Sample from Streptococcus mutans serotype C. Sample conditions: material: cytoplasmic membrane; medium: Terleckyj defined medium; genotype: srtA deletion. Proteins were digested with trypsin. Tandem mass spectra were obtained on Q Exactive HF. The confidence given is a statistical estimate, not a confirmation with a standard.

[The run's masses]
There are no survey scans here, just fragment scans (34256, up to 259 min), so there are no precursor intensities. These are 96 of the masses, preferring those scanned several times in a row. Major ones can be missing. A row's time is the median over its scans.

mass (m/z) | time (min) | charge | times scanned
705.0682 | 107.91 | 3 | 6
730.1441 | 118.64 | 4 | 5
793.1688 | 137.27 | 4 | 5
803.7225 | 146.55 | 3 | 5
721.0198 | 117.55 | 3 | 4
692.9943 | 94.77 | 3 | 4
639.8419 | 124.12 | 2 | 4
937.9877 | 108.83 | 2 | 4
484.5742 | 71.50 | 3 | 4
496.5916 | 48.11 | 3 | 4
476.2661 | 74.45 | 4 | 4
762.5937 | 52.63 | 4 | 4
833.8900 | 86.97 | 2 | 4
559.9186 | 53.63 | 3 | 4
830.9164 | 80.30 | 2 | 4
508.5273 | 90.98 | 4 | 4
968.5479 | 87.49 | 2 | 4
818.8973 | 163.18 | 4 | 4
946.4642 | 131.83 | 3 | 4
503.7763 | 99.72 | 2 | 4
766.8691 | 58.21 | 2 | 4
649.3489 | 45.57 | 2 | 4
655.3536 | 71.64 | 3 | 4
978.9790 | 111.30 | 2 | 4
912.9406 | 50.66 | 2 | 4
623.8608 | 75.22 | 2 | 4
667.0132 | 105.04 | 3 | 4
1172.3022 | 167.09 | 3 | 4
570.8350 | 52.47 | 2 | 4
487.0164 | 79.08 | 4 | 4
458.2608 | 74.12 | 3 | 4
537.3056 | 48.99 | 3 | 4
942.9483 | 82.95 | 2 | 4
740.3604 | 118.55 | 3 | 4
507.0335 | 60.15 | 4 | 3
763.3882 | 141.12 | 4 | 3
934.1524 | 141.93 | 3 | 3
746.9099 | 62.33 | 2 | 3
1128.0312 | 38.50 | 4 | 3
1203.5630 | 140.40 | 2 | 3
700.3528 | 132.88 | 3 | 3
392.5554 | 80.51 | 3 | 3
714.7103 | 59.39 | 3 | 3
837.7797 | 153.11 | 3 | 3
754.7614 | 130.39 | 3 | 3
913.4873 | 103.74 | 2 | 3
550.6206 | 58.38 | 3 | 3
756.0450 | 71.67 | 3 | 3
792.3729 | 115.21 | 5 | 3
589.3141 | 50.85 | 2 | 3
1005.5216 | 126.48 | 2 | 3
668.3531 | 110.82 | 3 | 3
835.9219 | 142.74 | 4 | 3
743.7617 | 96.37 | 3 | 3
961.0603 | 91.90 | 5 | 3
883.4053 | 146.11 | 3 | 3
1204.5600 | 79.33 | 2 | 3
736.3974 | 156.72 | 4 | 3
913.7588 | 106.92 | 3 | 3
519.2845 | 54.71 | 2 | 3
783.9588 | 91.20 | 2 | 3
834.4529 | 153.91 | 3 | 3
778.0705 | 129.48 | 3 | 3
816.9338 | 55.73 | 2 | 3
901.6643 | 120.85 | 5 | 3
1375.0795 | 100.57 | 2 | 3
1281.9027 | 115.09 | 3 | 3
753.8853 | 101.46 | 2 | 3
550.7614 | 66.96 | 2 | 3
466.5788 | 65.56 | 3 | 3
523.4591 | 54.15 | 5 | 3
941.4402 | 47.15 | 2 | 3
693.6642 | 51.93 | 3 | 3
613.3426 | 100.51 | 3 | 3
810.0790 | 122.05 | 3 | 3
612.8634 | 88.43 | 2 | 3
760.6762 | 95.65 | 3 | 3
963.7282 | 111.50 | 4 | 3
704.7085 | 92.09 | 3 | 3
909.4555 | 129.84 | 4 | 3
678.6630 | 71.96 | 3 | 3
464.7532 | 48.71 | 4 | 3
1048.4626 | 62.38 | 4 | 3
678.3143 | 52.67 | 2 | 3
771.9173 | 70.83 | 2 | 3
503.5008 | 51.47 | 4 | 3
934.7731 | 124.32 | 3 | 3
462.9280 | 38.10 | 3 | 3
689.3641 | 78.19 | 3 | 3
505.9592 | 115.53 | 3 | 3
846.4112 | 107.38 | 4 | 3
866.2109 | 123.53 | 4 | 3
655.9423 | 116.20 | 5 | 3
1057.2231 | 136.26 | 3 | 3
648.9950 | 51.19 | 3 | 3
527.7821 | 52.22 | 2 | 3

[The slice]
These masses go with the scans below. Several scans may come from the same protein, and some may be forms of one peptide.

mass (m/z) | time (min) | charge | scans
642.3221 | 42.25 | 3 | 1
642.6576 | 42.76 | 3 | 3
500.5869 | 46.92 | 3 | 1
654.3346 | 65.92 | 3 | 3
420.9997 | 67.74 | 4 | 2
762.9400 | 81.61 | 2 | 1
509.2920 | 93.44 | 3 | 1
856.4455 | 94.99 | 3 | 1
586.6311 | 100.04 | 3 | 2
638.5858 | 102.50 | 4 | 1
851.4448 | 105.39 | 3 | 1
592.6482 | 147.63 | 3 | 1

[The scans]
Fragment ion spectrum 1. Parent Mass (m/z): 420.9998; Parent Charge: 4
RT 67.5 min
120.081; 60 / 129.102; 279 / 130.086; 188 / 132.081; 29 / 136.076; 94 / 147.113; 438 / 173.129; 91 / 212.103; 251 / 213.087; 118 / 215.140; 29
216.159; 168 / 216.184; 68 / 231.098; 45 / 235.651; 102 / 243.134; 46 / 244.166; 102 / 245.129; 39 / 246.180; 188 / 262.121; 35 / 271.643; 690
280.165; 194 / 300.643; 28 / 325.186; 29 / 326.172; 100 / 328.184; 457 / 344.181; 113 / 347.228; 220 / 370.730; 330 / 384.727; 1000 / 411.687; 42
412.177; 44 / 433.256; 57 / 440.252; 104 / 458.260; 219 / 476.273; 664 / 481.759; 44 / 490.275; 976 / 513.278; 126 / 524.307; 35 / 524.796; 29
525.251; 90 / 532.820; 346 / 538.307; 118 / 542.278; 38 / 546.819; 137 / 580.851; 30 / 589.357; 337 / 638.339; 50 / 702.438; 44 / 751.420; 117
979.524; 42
Matched peaks: 147.113 is y1 +K, 246.180 is y2 +V, 347.228 is y3 +T, 476.273 is y4 +E, 589.357 is y5 +L, 702.438 is y6 +L, 542.278 is b4, 271.643 is b4(2+), 328.184 is b5(2+) +L, 384.727 is b6(2+) +I, 433.256 is b7(2+) +P, 490.275 is b8(2+) +N, 546.819 is b9(2+) +L, 129.102 is y1-H2O, 130.086 is y1-NH3, 458.260 is y4-H2O, 525.251 is b4-NH3, 638.339 is b5-NH3, 751.420 is b6-NH3, 481.759 is b8-NH3(2+), 538.307 is b9-NH3(2+), 212.103 is PN internal, 213.087 is ET-H2O internal, 215.140 is LE-CO internal, 231.098 is ET internal, 243.134 is LE internal, 325.186 is IPN internal, 326.172 is LET-H2O internal, 344.181 is LET internal
Candidates, best first:
#1 RRNDLIPNLLETVK, 99%

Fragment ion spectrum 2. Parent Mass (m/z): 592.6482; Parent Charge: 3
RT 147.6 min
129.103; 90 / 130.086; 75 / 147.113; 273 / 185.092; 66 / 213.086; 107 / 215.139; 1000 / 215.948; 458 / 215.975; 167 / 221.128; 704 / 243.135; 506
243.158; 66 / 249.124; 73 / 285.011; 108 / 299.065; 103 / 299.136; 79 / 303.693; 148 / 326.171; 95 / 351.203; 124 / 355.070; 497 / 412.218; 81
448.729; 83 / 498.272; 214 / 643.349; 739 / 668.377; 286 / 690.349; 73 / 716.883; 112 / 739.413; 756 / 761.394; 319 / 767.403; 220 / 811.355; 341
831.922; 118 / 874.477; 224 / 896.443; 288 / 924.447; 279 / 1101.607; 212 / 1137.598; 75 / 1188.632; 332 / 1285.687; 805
Matched peaks: nothing assigned
Candidates, best first: no reliable match

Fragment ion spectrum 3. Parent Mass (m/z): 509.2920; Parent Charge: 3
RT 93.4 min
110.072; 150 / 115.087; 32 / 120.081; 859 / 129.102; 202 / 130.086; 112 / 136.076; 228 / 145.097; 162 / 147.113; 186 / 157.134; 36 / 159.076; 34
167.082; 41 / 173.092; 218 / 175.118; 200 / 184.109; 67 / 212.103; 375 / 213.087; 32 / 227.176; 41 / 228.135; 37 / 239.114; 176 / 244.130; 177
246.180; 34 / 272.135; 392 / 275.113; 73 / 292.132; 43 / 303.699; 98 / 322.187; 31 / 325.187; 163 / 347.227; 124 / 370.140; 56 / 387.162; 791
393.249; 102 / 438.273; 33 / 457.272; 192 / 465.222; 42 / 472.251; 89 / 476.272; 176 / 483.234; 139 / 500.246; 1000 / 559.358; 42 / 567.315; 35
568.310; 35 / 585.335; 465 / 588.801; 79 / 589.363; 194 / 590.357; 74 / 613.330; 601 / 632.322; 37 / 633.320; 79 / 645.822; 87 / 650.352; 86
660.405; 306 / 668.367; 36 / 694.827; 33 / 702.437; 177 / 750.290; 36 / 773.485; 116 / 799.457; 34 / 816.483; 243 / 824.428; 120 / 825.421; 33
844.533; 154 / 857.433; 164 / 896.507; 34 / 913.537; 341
Relative to scan 1, this peptide measures about 155.12 Da lighter. Shared peaks include that scan's y1, y2, y3, y4 and y6. Shifted by that mass: scan 1's b4 to 387.162 (b3 here).
Matched peaks: 147.113 is y1 +K, 246.180 is y2 +V, 347.227 is y3 +T, 476.272 is y4 +E, 702.437 is y6 +LL, 816.483 is y7 +N, 913.537 is y8 +P, 457.272 is y8(2+), 272.135 is b2 +RN[Deamidated], 387.162 is b3 +D, 500.246 is b4 +L, 613.330 is b5 +I, 824.428 is b7 +PN, 129.102 is y1-H2O, 130.086 is y1-NH3, 799.457 is y7-NH3, 896.507 is y8-NH3, 370.140 is b3-NH3, 472.251 is a4, 585.335 is a5, 184.109 is PN-CO internal, 212.103 is PN internal, 227.176 is LI internal, 228.135 is NL internal, 325.187 is IPN internal, 438.273 is LIPN internal, 567.315 is PNLLE internal
Candidates, best first:
#1 RN[Deamidated]DLIPNLLETVK, 90%

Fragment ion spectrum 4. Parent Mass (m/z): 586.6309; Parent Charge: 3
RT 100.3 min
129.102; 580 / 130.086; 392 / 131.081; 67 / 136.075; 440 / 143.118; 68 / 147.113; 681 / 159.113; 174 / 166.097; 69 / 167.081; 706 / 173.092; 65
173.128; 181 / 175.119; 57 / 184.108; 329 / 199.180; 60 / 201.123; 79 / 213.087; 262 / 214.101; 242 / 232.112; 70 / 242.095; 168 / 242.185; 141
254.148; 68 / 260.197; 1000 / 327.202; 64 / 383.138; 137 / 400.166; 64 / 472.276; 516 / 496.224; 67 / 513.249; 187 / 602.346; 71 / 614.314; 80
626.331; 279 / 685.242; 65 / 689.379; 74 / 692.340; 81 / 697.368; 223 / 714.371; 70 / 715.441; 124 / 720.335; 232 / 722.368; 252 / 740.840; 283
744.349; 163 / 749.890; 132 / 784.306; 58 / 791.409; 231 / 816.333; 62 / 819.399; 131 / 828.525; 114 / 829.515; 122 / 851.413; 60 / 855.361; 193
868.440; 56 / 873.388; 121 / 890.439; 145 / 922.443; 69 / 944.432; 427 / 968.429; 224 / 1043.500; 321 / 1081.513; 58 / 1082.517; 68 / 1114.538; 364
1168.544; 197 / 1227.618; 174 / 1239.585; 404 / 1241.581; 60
Matched peaks: 147.113 is y1 +K, 260.197 is y2 +L, 472.276 is y4 +PD, 722.368 is y6 +SY, 873.388 is y7 +E[Cation:Na], 944.432 is y8 +A, 1043.500 is y9 +V, 1114.538 is y10 +A, 1227.618 is y11 +L, 614.314 is y11(2+), 714.371 is y13(2+) +SI, 749.890 is y14(2+) +A, 129.102 is y1-H2O, 130.086 is y1-NH3, 242.185 is y2-H2O, 242.095 is b2-H2O, 400.166 is b4-H2O, 513.249 is b5-H2O, 626.331 is b6-H2O, 697.368 is b7-H2O, 232.112 is a2, 173.128 is SI-CO internal, 201.123 is SI internal, 213.087 is PD internal, 136.075 is imm Y
Candidates, best first:
#1 QMASILAVAESYPDLK with a sodium ion in place of a proton (+21.982 Da); the site is not settled, 90%

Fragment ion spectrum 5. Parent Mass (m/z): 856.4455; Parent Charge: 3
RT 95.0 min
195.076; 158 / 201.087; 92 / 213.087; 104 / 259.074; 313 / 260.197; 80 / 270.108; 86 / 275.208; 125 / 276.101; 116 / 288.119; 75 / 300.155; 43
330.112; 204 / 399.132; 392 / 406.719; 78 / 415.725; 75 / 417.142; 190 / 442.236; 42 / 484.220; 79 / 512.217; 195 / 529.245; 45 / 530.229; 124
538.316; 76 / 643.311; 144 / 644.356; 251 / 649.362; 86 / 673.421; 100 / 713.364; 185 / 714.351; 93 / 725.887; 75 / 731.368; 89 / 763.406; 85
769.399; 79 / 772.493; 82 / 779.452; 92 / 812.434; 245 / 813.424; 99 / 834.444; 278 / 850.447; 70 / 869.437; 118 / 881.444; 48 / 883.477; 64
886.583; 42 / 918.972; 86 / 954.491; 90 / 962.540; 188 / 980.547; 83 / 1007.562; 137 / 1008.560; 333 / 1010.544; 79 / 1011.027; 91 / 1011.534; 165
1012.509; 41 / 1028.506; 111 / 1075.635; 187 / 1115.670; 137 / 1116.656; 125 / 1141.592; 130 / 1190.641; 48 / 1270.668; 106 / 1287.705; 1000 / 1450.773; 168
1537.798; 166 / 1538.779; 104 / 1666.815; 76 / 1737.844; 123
Matched peaks: 260.197 is y2 +LK, 649.362 is y5 +QNF, 763.406 is y6 +N, 834.444 is y7 +A, 962.540 is y8 +K, 1075.635 is y9 +L, 538.316 is y9(2+), 1190.641 is y10 +D, 1287.705 is y11 +P, 644.356 is y11(2+), 1450.773 is y12 +Y, 725.887 is y12(2+), 1537.798 is y13 +S, 769.399 is y13(2+), 1666.815 is y14 +E, 869.437 is y15(2+) +A, 918.972 is y16(2+) +V, 954.491 is y17(2+) +A, 1011.027 is y18(2+) +L, 276.101 is b2 +QM[Oxidation], 731.368 is b7, 1270.668 is y11-NH3, 259.074 is b2-NH3, 330.112 is b3-NH3, 417.142 is b4-NH3, 529.245 is b5-H2O, 530.229 is b5-NH3, 643.311 is b6-NH3, 713.364 is b7-H2O, 714.351 is b7-NH3, 812.434 is b8-H2O, 813.424 is b8-NH3, 883.477 is b9-H2O, 1012.509 is b10-H2O, 850.447 is parent-H2O(3+), 201.087 is AE internal, 213.087 is PD internal, 270.108 is AES-H2O internal, 288.119 is AES internal, 300.155 is VAE internal, 442.236 is KANQ internal, 1011.534 is y18(2+) 13C
Candidates, best first:
#1 QM[Oxidation]ASILAVAESYPDLKANQNFLK, 99%
Another precursor seems to contribute: LDGAAQRVPVPTGSVTELVAVLDKK, 3+, precursor 855.15. Ions: 275.208 is y2, 673.421 is y6, 772.493 is y7, 1007.562 is b10, 1115.670 is y10

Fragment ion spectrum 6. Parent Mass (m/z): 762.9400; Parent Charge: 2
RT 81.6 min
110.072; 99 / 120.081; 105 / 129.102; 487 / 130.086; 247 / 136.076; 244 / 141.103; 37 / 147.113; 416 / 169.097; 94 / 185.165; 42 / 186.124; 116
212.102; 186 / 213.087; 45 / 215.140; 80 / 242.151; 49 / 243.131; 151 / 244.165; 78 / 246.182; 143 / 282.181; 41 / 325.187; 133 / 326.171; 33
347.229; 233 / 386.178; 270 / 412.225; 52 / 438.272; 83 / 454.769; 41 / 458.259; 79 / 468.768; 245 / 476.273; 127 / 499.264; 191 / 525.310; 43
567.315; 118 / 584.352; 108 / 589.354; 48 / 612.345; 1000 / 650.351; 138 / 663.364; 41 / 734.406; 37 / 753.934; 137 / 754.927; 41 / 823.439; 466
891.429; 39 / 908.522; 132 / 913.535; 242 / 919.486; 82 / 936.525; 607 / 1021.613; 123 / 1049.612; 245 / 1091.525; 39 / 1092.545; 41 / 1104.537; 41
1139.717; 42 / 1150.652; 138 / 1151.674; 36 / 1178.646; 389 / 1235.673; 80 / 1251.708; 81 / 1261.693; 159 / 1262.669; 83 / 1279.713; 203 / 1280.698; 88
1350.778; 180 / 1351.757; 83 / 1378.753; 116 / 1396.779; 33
Against scan 3, the neutral mass is about 0.99 Da lighter. Shared peaks include that scan's y1, y2, y3, y4 and y8. Moved by the same mass: that scan's b3 to 386.178, b4 to 499.264, b5 to 612.345, b7 to 823.439.
Matched peaks: 147.113 is y1 +K, 246.182 is y2 +V, 347.229 is y3 +T, 476.273 is y4 +E, 589.354 is y5 +L, 913.535 is y8 +PNL, 1139.717 is y10 +LI, 386.178 is b3 +RND, 499.264 is b4 +L, 612.345 is b5 +I, 823.439 is b7 +PN, 412.225 is b7(2+), 936.525 is b8 +L, 468.768 is b8(2+), 1049.612 is b9 +L, 525.310 is b9(2+), 1178.646 is b10 +E, 1279.713 is b11 +T, 1378.753 is b12 +V, 129.102 is y1-H2O, 130.086 is y1-NH3, 458.259 is y4-H2O, 1350.778 is y12-H2O, 1351.757 is y12-NH3, 919.486 is b8-NH3, 1261.693 is b11-H2O, 1262.669 is b11-NH3, 584.352 is a5, 1021.613 is a9, 1150.652 is a10, 1251.708 is a11, 753.934 is parent-H2O(2+), 212.102 is PN internal, 215.140 is LE-CO internal, 243.131 is LE internal, 325.187 is IPN internal, 438.272 is LIPN internal, 567.315 is PNLLE internal
Candidates, best first:
#1 RNDLIPNLLETVK, 99%
Another precursor seems to contribute: GALELVIKPYDTYQTFDGDGQATSAEKK, 4+, precursor 762.13. Ions: 242.151 is b3, 663.364 is y6, 734.406 is y7, 1091.525 is y11

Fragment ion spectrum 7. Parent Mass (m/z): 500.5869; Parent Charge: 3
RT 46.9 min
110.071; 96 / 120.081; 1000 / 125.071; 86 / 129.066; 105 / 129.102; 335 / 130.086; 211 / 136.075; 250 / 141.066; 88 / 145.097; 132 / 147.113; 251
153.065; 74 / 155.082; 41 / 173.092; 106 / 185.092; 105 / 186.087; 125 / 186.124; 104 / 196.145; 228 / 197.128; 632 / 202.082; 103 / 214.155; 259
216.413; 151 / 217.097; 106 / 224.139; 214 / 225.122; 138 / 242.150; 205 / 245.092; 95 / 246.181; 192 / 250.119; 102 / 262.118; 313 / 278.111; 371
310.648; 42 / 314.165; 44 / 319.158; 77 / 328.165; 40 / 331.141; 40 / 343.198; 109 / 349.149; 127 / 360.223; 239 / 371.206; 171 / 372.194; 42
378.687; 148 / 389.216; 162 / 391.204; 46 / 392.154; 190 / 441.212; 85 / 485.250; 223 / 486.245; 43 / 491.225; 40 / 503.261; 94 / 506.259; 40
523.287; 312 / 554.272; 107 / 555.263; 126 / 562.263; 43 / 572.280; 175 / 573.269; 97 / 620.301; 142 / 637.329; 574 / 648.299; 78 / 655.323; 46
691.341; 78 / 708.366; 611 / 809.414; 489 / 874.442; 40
Matched peaks: 147.113 is y1 +K, 246.181 is y2 +V, 360.223 is y3 +N, 523.287 is y4 +Y, 637.329 is y5 +N, 708.366 is y6 +A, 809.414 is y7 +T, 242.150 is b2 +QL, 389.216 is b3 +F, 503.261 is b4 +N, 691.341 is b6 +ST, 129.102 is y1-H2O, 130.086 is y1-NH3, 343.198 is y3-NH3, 506.259 is y4-NH3, 620.301 is y5-NH3, 224.139 is b2-H2O, 225.122 is b2-NH3, 371.206 is b3-H2O, 372.194 is b3-NH3, 485.250 is b4-H2O, 572.280 is b5-H2O, 573.269 is b5-NH3, 214.155 is a2, 145.097 is TA-CO internal, 155.082 is TA-H2O internal, 173.092 is TA internal, 186.087 is AN internal, 202.082 is NS internal, 250.119 is NY-CO internal, 262.118 is FN internal, 278.111 is NY internal, 331.141 is FNS-H2O internal, 349.149 is FNS internal, 392.154 is NYN internal, 491.225 is NYNV internal, 120.081 is imm F, 136.075 is imm Y
Candidates, best first:
#1 QLFNSTTANYNVK, 99%

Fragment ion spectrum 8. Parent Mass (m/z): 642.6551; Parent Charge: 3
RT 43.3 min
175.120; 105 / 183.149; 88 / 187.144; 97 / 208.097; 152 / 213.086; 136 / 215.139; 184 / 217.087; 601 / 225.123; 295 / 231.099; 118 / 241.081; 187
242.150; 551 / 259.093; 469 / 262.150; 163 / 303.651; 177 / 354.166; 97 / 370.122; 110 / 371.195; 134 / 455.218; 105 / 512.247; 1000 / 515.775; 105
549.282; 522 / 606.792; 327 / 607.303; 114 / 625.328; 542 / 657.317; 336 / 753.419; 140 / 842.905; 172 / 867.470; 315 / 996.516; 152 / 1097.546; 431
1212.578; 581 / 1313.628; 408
Matched peaks: 175.120 is y1 +R, 262.150 is y2 +S, 512.247 is y4 +SY, 625.328 is y5 +I, 753.419 is y6 +K, 867.470 is y7 +N, 996.516 is y8 +E, 1097.546 is y9 +T, 549.282 is y9(2+), 1212.578 is y10 +N[Deamidated], 606.792 is y10(2+), 1313.628 is y11 +T, 657.317 is y11(2+), 842.905 is y14(2+) +EEL, 242.150 is b2 +LQ, 371.195 is b3 +E, 225.123 is b2-NH3, 354.166 is b3-NH3, 187.144 is LT-CO internal, 213.086 is TE-H2O internal, 215.139 is LT internal, 231.099 is TE internal, 241.081 is EE-H2O internal, 259.093 is EE internal
Candidates, best first:
#1 LQEELTN[Deamidated]TENKISYSR, 99%

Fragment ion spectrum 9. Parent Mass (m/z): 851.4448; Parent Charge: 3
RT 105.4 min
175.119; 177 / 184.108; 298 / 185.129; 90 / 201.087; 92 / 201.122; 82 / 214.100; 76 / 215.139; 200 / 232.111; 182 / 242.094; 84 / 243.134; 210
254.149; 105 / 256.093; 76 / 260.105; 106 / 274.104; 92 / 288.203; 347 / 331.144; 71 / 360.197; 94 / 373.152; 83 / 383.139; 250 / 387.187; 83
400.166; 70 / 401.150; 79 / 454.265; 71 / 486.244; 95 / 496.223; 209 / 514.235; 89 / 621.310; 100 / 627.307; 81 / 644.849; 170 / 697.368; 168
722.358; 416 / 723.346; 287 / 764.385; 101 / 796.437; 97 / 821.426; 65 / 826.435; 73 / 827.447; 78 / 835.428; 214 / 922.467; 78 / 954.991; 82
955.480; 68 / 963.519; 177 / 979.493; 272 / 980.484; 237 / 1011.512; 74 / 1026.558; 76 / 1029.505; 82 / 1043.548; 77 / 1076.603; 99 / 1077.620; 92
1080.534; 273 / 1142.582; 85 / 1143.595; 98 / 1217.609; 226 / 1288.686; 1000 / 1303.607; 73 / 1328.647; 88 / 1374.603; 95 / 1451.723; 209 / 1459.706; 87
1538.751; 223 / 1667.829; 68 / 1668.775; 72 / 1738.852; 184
Matched peaks: 764.385 is y6, 835.428 is y7 +A, 963.519 is y8 +K, 1076.603 is y9 +L, 1288.686 is y11 +PD, 644.849 is y11(2+), 1667.829 is y14 +ESY, 1738.852 is y15 +A, 954.991 is y17(2+) +AV, 1011.512 is y18(2+) +L, 260.105 is b2 +QM, 331.144 is b3 +A, 242.094 is b2-H2O, 400.166 is b4-H2O, 401.150 is b4-NH3, 514.235 is b5-NH3, 627.307 is b6-NH3, 697.368 is b7-H2O, 796.437 is b8-H2O, 1459.706 is b14-NH3, 232.111 is a2, 387.187 is VAES internal, 454.265 is PDLK internal
Candidates, best first:
#1 QMASILAVAESYPDLKANQN[Deamidated]FLK, 40%
#2 QMASILAVAESYPDLKAN[Deamidated]QNFLK, 35%
#3 QMASILAVAESYPDLKANQ[Deamidated]NFLK, 20%

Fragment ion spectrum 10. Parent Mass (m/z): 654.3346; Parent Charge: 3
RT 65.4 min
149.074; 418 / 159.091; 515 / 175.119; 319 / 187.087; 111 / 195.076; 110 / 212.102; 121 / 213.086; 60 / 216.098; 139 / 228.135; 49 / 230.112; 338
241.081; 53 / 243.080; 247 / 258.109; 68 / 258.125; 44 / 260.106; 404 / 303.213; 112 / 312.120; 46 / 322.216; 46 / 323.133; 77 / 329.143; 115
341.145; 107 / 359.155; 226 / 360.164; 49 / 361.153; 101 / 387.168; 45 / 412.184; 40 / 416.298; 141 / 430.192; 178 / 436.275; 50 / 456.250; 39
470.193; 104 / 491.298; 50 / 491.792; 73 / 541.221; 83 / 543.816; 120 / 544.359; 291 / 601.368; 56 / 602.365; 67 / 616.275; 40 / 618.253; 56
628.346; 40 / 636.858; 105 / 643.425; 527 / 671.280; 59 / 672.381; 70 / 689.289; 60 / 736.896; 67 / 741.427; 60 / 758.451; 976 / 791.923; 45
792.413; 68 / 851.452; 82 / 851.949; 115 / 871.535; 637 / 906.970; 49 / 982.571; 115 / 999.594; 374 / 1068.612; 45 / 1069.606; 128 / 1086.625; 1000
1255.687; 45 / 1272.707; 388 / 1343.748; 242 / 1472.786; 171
Matched peaks: 175.119 is y1 +R, 303.213 is y2 +K, 416.298 is y3 +L, 544.359 is y4 +Q, 643.425 is y5 +V, 322.216 is y5(2+), 758.451 is y6 +D, 871.535 is y7 +I, 436.275 is y7(2+), 999.594 is y8 +Q, 1086.625 is y9 +S, 543.816 is y9(2+), 1272.707 is y10 +W, 636.858 is y10(2+), 1343.748 is y11 +A, 672.381 is y11(2+), 1472.786 is y12 +E, 736.896 is y12(2+), 851.452 is y14(2+) +TQ, 260.106 is b2 +MQ, 361.153 is b3 +T, 618.253 is b5 +QE, 689.289 is b6 +A, 741.427 is y6-NH3, 982.571 is y8-NH3, 491.298 is y8-H2O(2+), 491.792 is y8-NH3(2+), 1068.612 is y9-H2O, 1069.606 is y9-NH3, 1255.687 is y10-NH3, 628.346 is y10-NH3(2+), 791.923 is y13-H2O(2+), 792.413 is y13-NH3(2+), 906.970 is y15-NH3(2+), 243.080 is b2-NH3, 671.280 is b6-H2O, 212.102 is QT-H2O internal, 216.098 is SQ internal, 228.135 is VQ internal, 230.112 is QT internal, 258.109 is QE internal, 258.125 is AW internal, 329.143 is QEA internal, 341.145 is TQE-H2O internal, 359.155 is TQE internal, 387.168 is EAW internal, 430.192 is TQEA internal, 159.091 is imm W, 851.949 is y14(2+) 13C
Candidates, best first:
#1 MQTQEAWSQIDVQLKR, 99%

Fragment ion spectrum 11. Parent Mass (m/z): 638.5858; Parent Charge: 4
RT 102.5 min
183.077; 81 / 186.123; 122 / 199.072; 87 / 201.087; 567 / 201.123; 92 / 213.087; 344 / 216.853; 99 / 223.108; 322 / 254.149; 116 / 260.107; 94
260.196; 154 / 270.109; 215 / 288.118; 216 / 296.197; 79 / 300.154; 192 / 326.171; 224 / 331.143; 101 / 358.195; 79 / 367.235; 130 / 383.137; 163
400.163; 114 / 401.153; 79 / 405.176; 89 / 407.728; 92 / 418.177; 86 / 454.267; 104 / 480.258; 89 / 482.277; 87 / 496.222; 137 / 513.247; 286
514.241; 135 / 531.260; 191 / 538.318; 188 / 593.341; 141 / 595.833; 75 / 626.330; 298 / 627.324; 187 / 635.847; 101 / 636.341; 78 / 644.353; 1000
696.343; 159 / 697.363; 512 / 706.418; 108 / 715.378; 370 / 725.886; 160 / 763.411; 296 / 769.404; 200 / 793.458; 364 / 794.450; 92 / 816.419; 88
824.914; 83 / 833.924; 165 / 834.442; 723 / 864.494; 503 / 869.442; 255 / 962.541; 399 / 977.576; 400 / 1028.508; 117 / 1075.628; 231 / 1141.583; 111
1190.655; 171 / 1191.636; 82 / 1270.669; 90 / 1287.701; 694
Relative to scan 5, this peptide measures about 16.00 Da lighter. Recurring here: scan 5's y8, y9, y9(2+), y10, y11, y12(2+), y13(2+) and y15(2+). Shifted by that mass: scan 5's b2 to 260.107, b7 to 715.378.
Matched peaks: 260.196 is y2 +LK, 763.411 is y6, 834.442 is y7 +A, 962.541 is y8 +K, 1075.628 is y9 +L, 538.318 is y9(2+), 1190.655 is y10 +D, 595.833 is y10(2+), 1287.701 is y11 +P, 725.886 is y12(2+) +Y, 769.404 is y13(2+) +S, 833.924 is y14(2+) +E, 869.442 is y15(2+) +A, 260.107 is b2 +QM, 331.143 is b3 +A, 418.177 is b4 +S, 531.260 is b5 +I, 644.353 is b6 +L, 715.378 is b7 +A, 1270.669 is y11-NH3, 635.847 is y11-NH3(2+), 824.914 is y14-H2O(2+), 400.163 is b4-H2O, 401.153 is b4-NH3, 513.247 is b5-H2O, 626.330 is b6-H2O, 627.324 is b6-NH3, 697.363 is b7-H2O, 183.077 is AE-H2O internal, 201.087 is AE internal, 201.123 is SI internal, 213.087 is PD internal, 270.109 is AES-H2O internal, 288.118 is AES internal, 300.154 is VAE internal, 326.171 is PDL internal, 454.267 is PDLK internal
Candidates, best first:
#1 QMASILAVAESYPDLKANQNFLK, 99%

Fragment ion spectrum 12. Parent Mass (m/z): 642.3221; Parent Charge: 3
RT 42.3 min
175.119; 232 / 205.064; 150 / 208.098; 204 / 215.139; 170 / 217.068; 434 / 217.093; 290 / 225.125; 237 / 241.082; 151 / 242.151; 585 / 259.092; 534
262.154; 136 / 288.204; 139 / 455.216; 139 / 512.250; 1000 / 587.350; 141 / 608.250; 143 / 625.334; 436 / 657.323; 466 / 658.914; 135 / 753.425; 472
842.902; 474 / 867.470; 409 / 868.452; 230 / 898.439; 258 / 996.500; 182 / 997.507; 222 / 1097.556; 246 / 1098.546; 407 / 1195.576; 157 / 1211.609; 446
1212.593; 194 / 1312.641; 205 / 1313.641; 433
Relative to scan 8, this peptide measures about 1.00 Da lighter. The peaks in common include that scan's y1, y2, y4, y5, y6, y7, y8 and y9. Shifted by that mass: scan 8's y11 to 1312.641.
Matched peaks: 175.119 is y1 +R, 262.154 is y2 +S, 512.250 is y4 +SY, 625.334 is y5 +I, 753.425 is y6 +K, 867.470 is y7 +N, 996.500 is y8 +E, 1097.556 is y9 +T, 1211.609 is y10 +N, 1312.641 is y11 +T, 242.151 is b2 +LQ, 225.125 is b2-NH3, 215.139 is LT internal, 241.082 is EE-H2O internal, 259.092 is EE internal, 997.507 is y8 13C
Candidates, best first:
#1 LQEELTNTENKISYSR, 99%

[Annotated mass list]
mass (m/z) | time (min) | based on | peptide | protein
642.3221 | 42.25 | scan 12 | LQEELTNTENKISYSR | lemA
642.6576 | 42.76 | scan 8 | LQEELTN[Deamidated]TENKISYSR | lemA
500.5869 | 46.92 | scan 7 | QLFNSTTANYNVK | lemA
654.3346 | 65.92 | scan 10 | MQTQEAWSQIDVQLKR | lemA
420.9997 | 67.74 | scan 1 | RRNDLIPNLLETVK | lemA
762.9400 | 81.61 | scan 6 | RNDLIPNLLETVK | lemA
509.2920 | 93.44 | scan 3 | RN[Deamidated]DLIPNLLETVK | lemA
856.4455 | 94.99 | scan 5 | QM[Oxidation]ASILAVAESYPDLKANQNFLK | lemA
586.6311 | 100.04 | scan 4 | QMASILAVAESYPDLK + a sodium ion in place of a proton (+21.982 Da) (site open) | lemA
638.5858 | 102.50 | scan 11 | QMASILAVAESYPDLKANQNFLK | lemA
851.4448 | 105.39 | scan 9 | QMASILAVAESYPDLKANQN[Deamidated]FLK (site uncertain) | lemA
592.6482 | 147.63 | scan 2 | unlabelled | -

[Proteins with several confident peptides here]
- Scans 1, 3, 4, 5, 6, 7, 8, 9, 10, 11 and 12: 7 peptides of LemA family protein (lemA, Q93D94). These scans cover residues 29-57 and 96-147 of its 186 residues.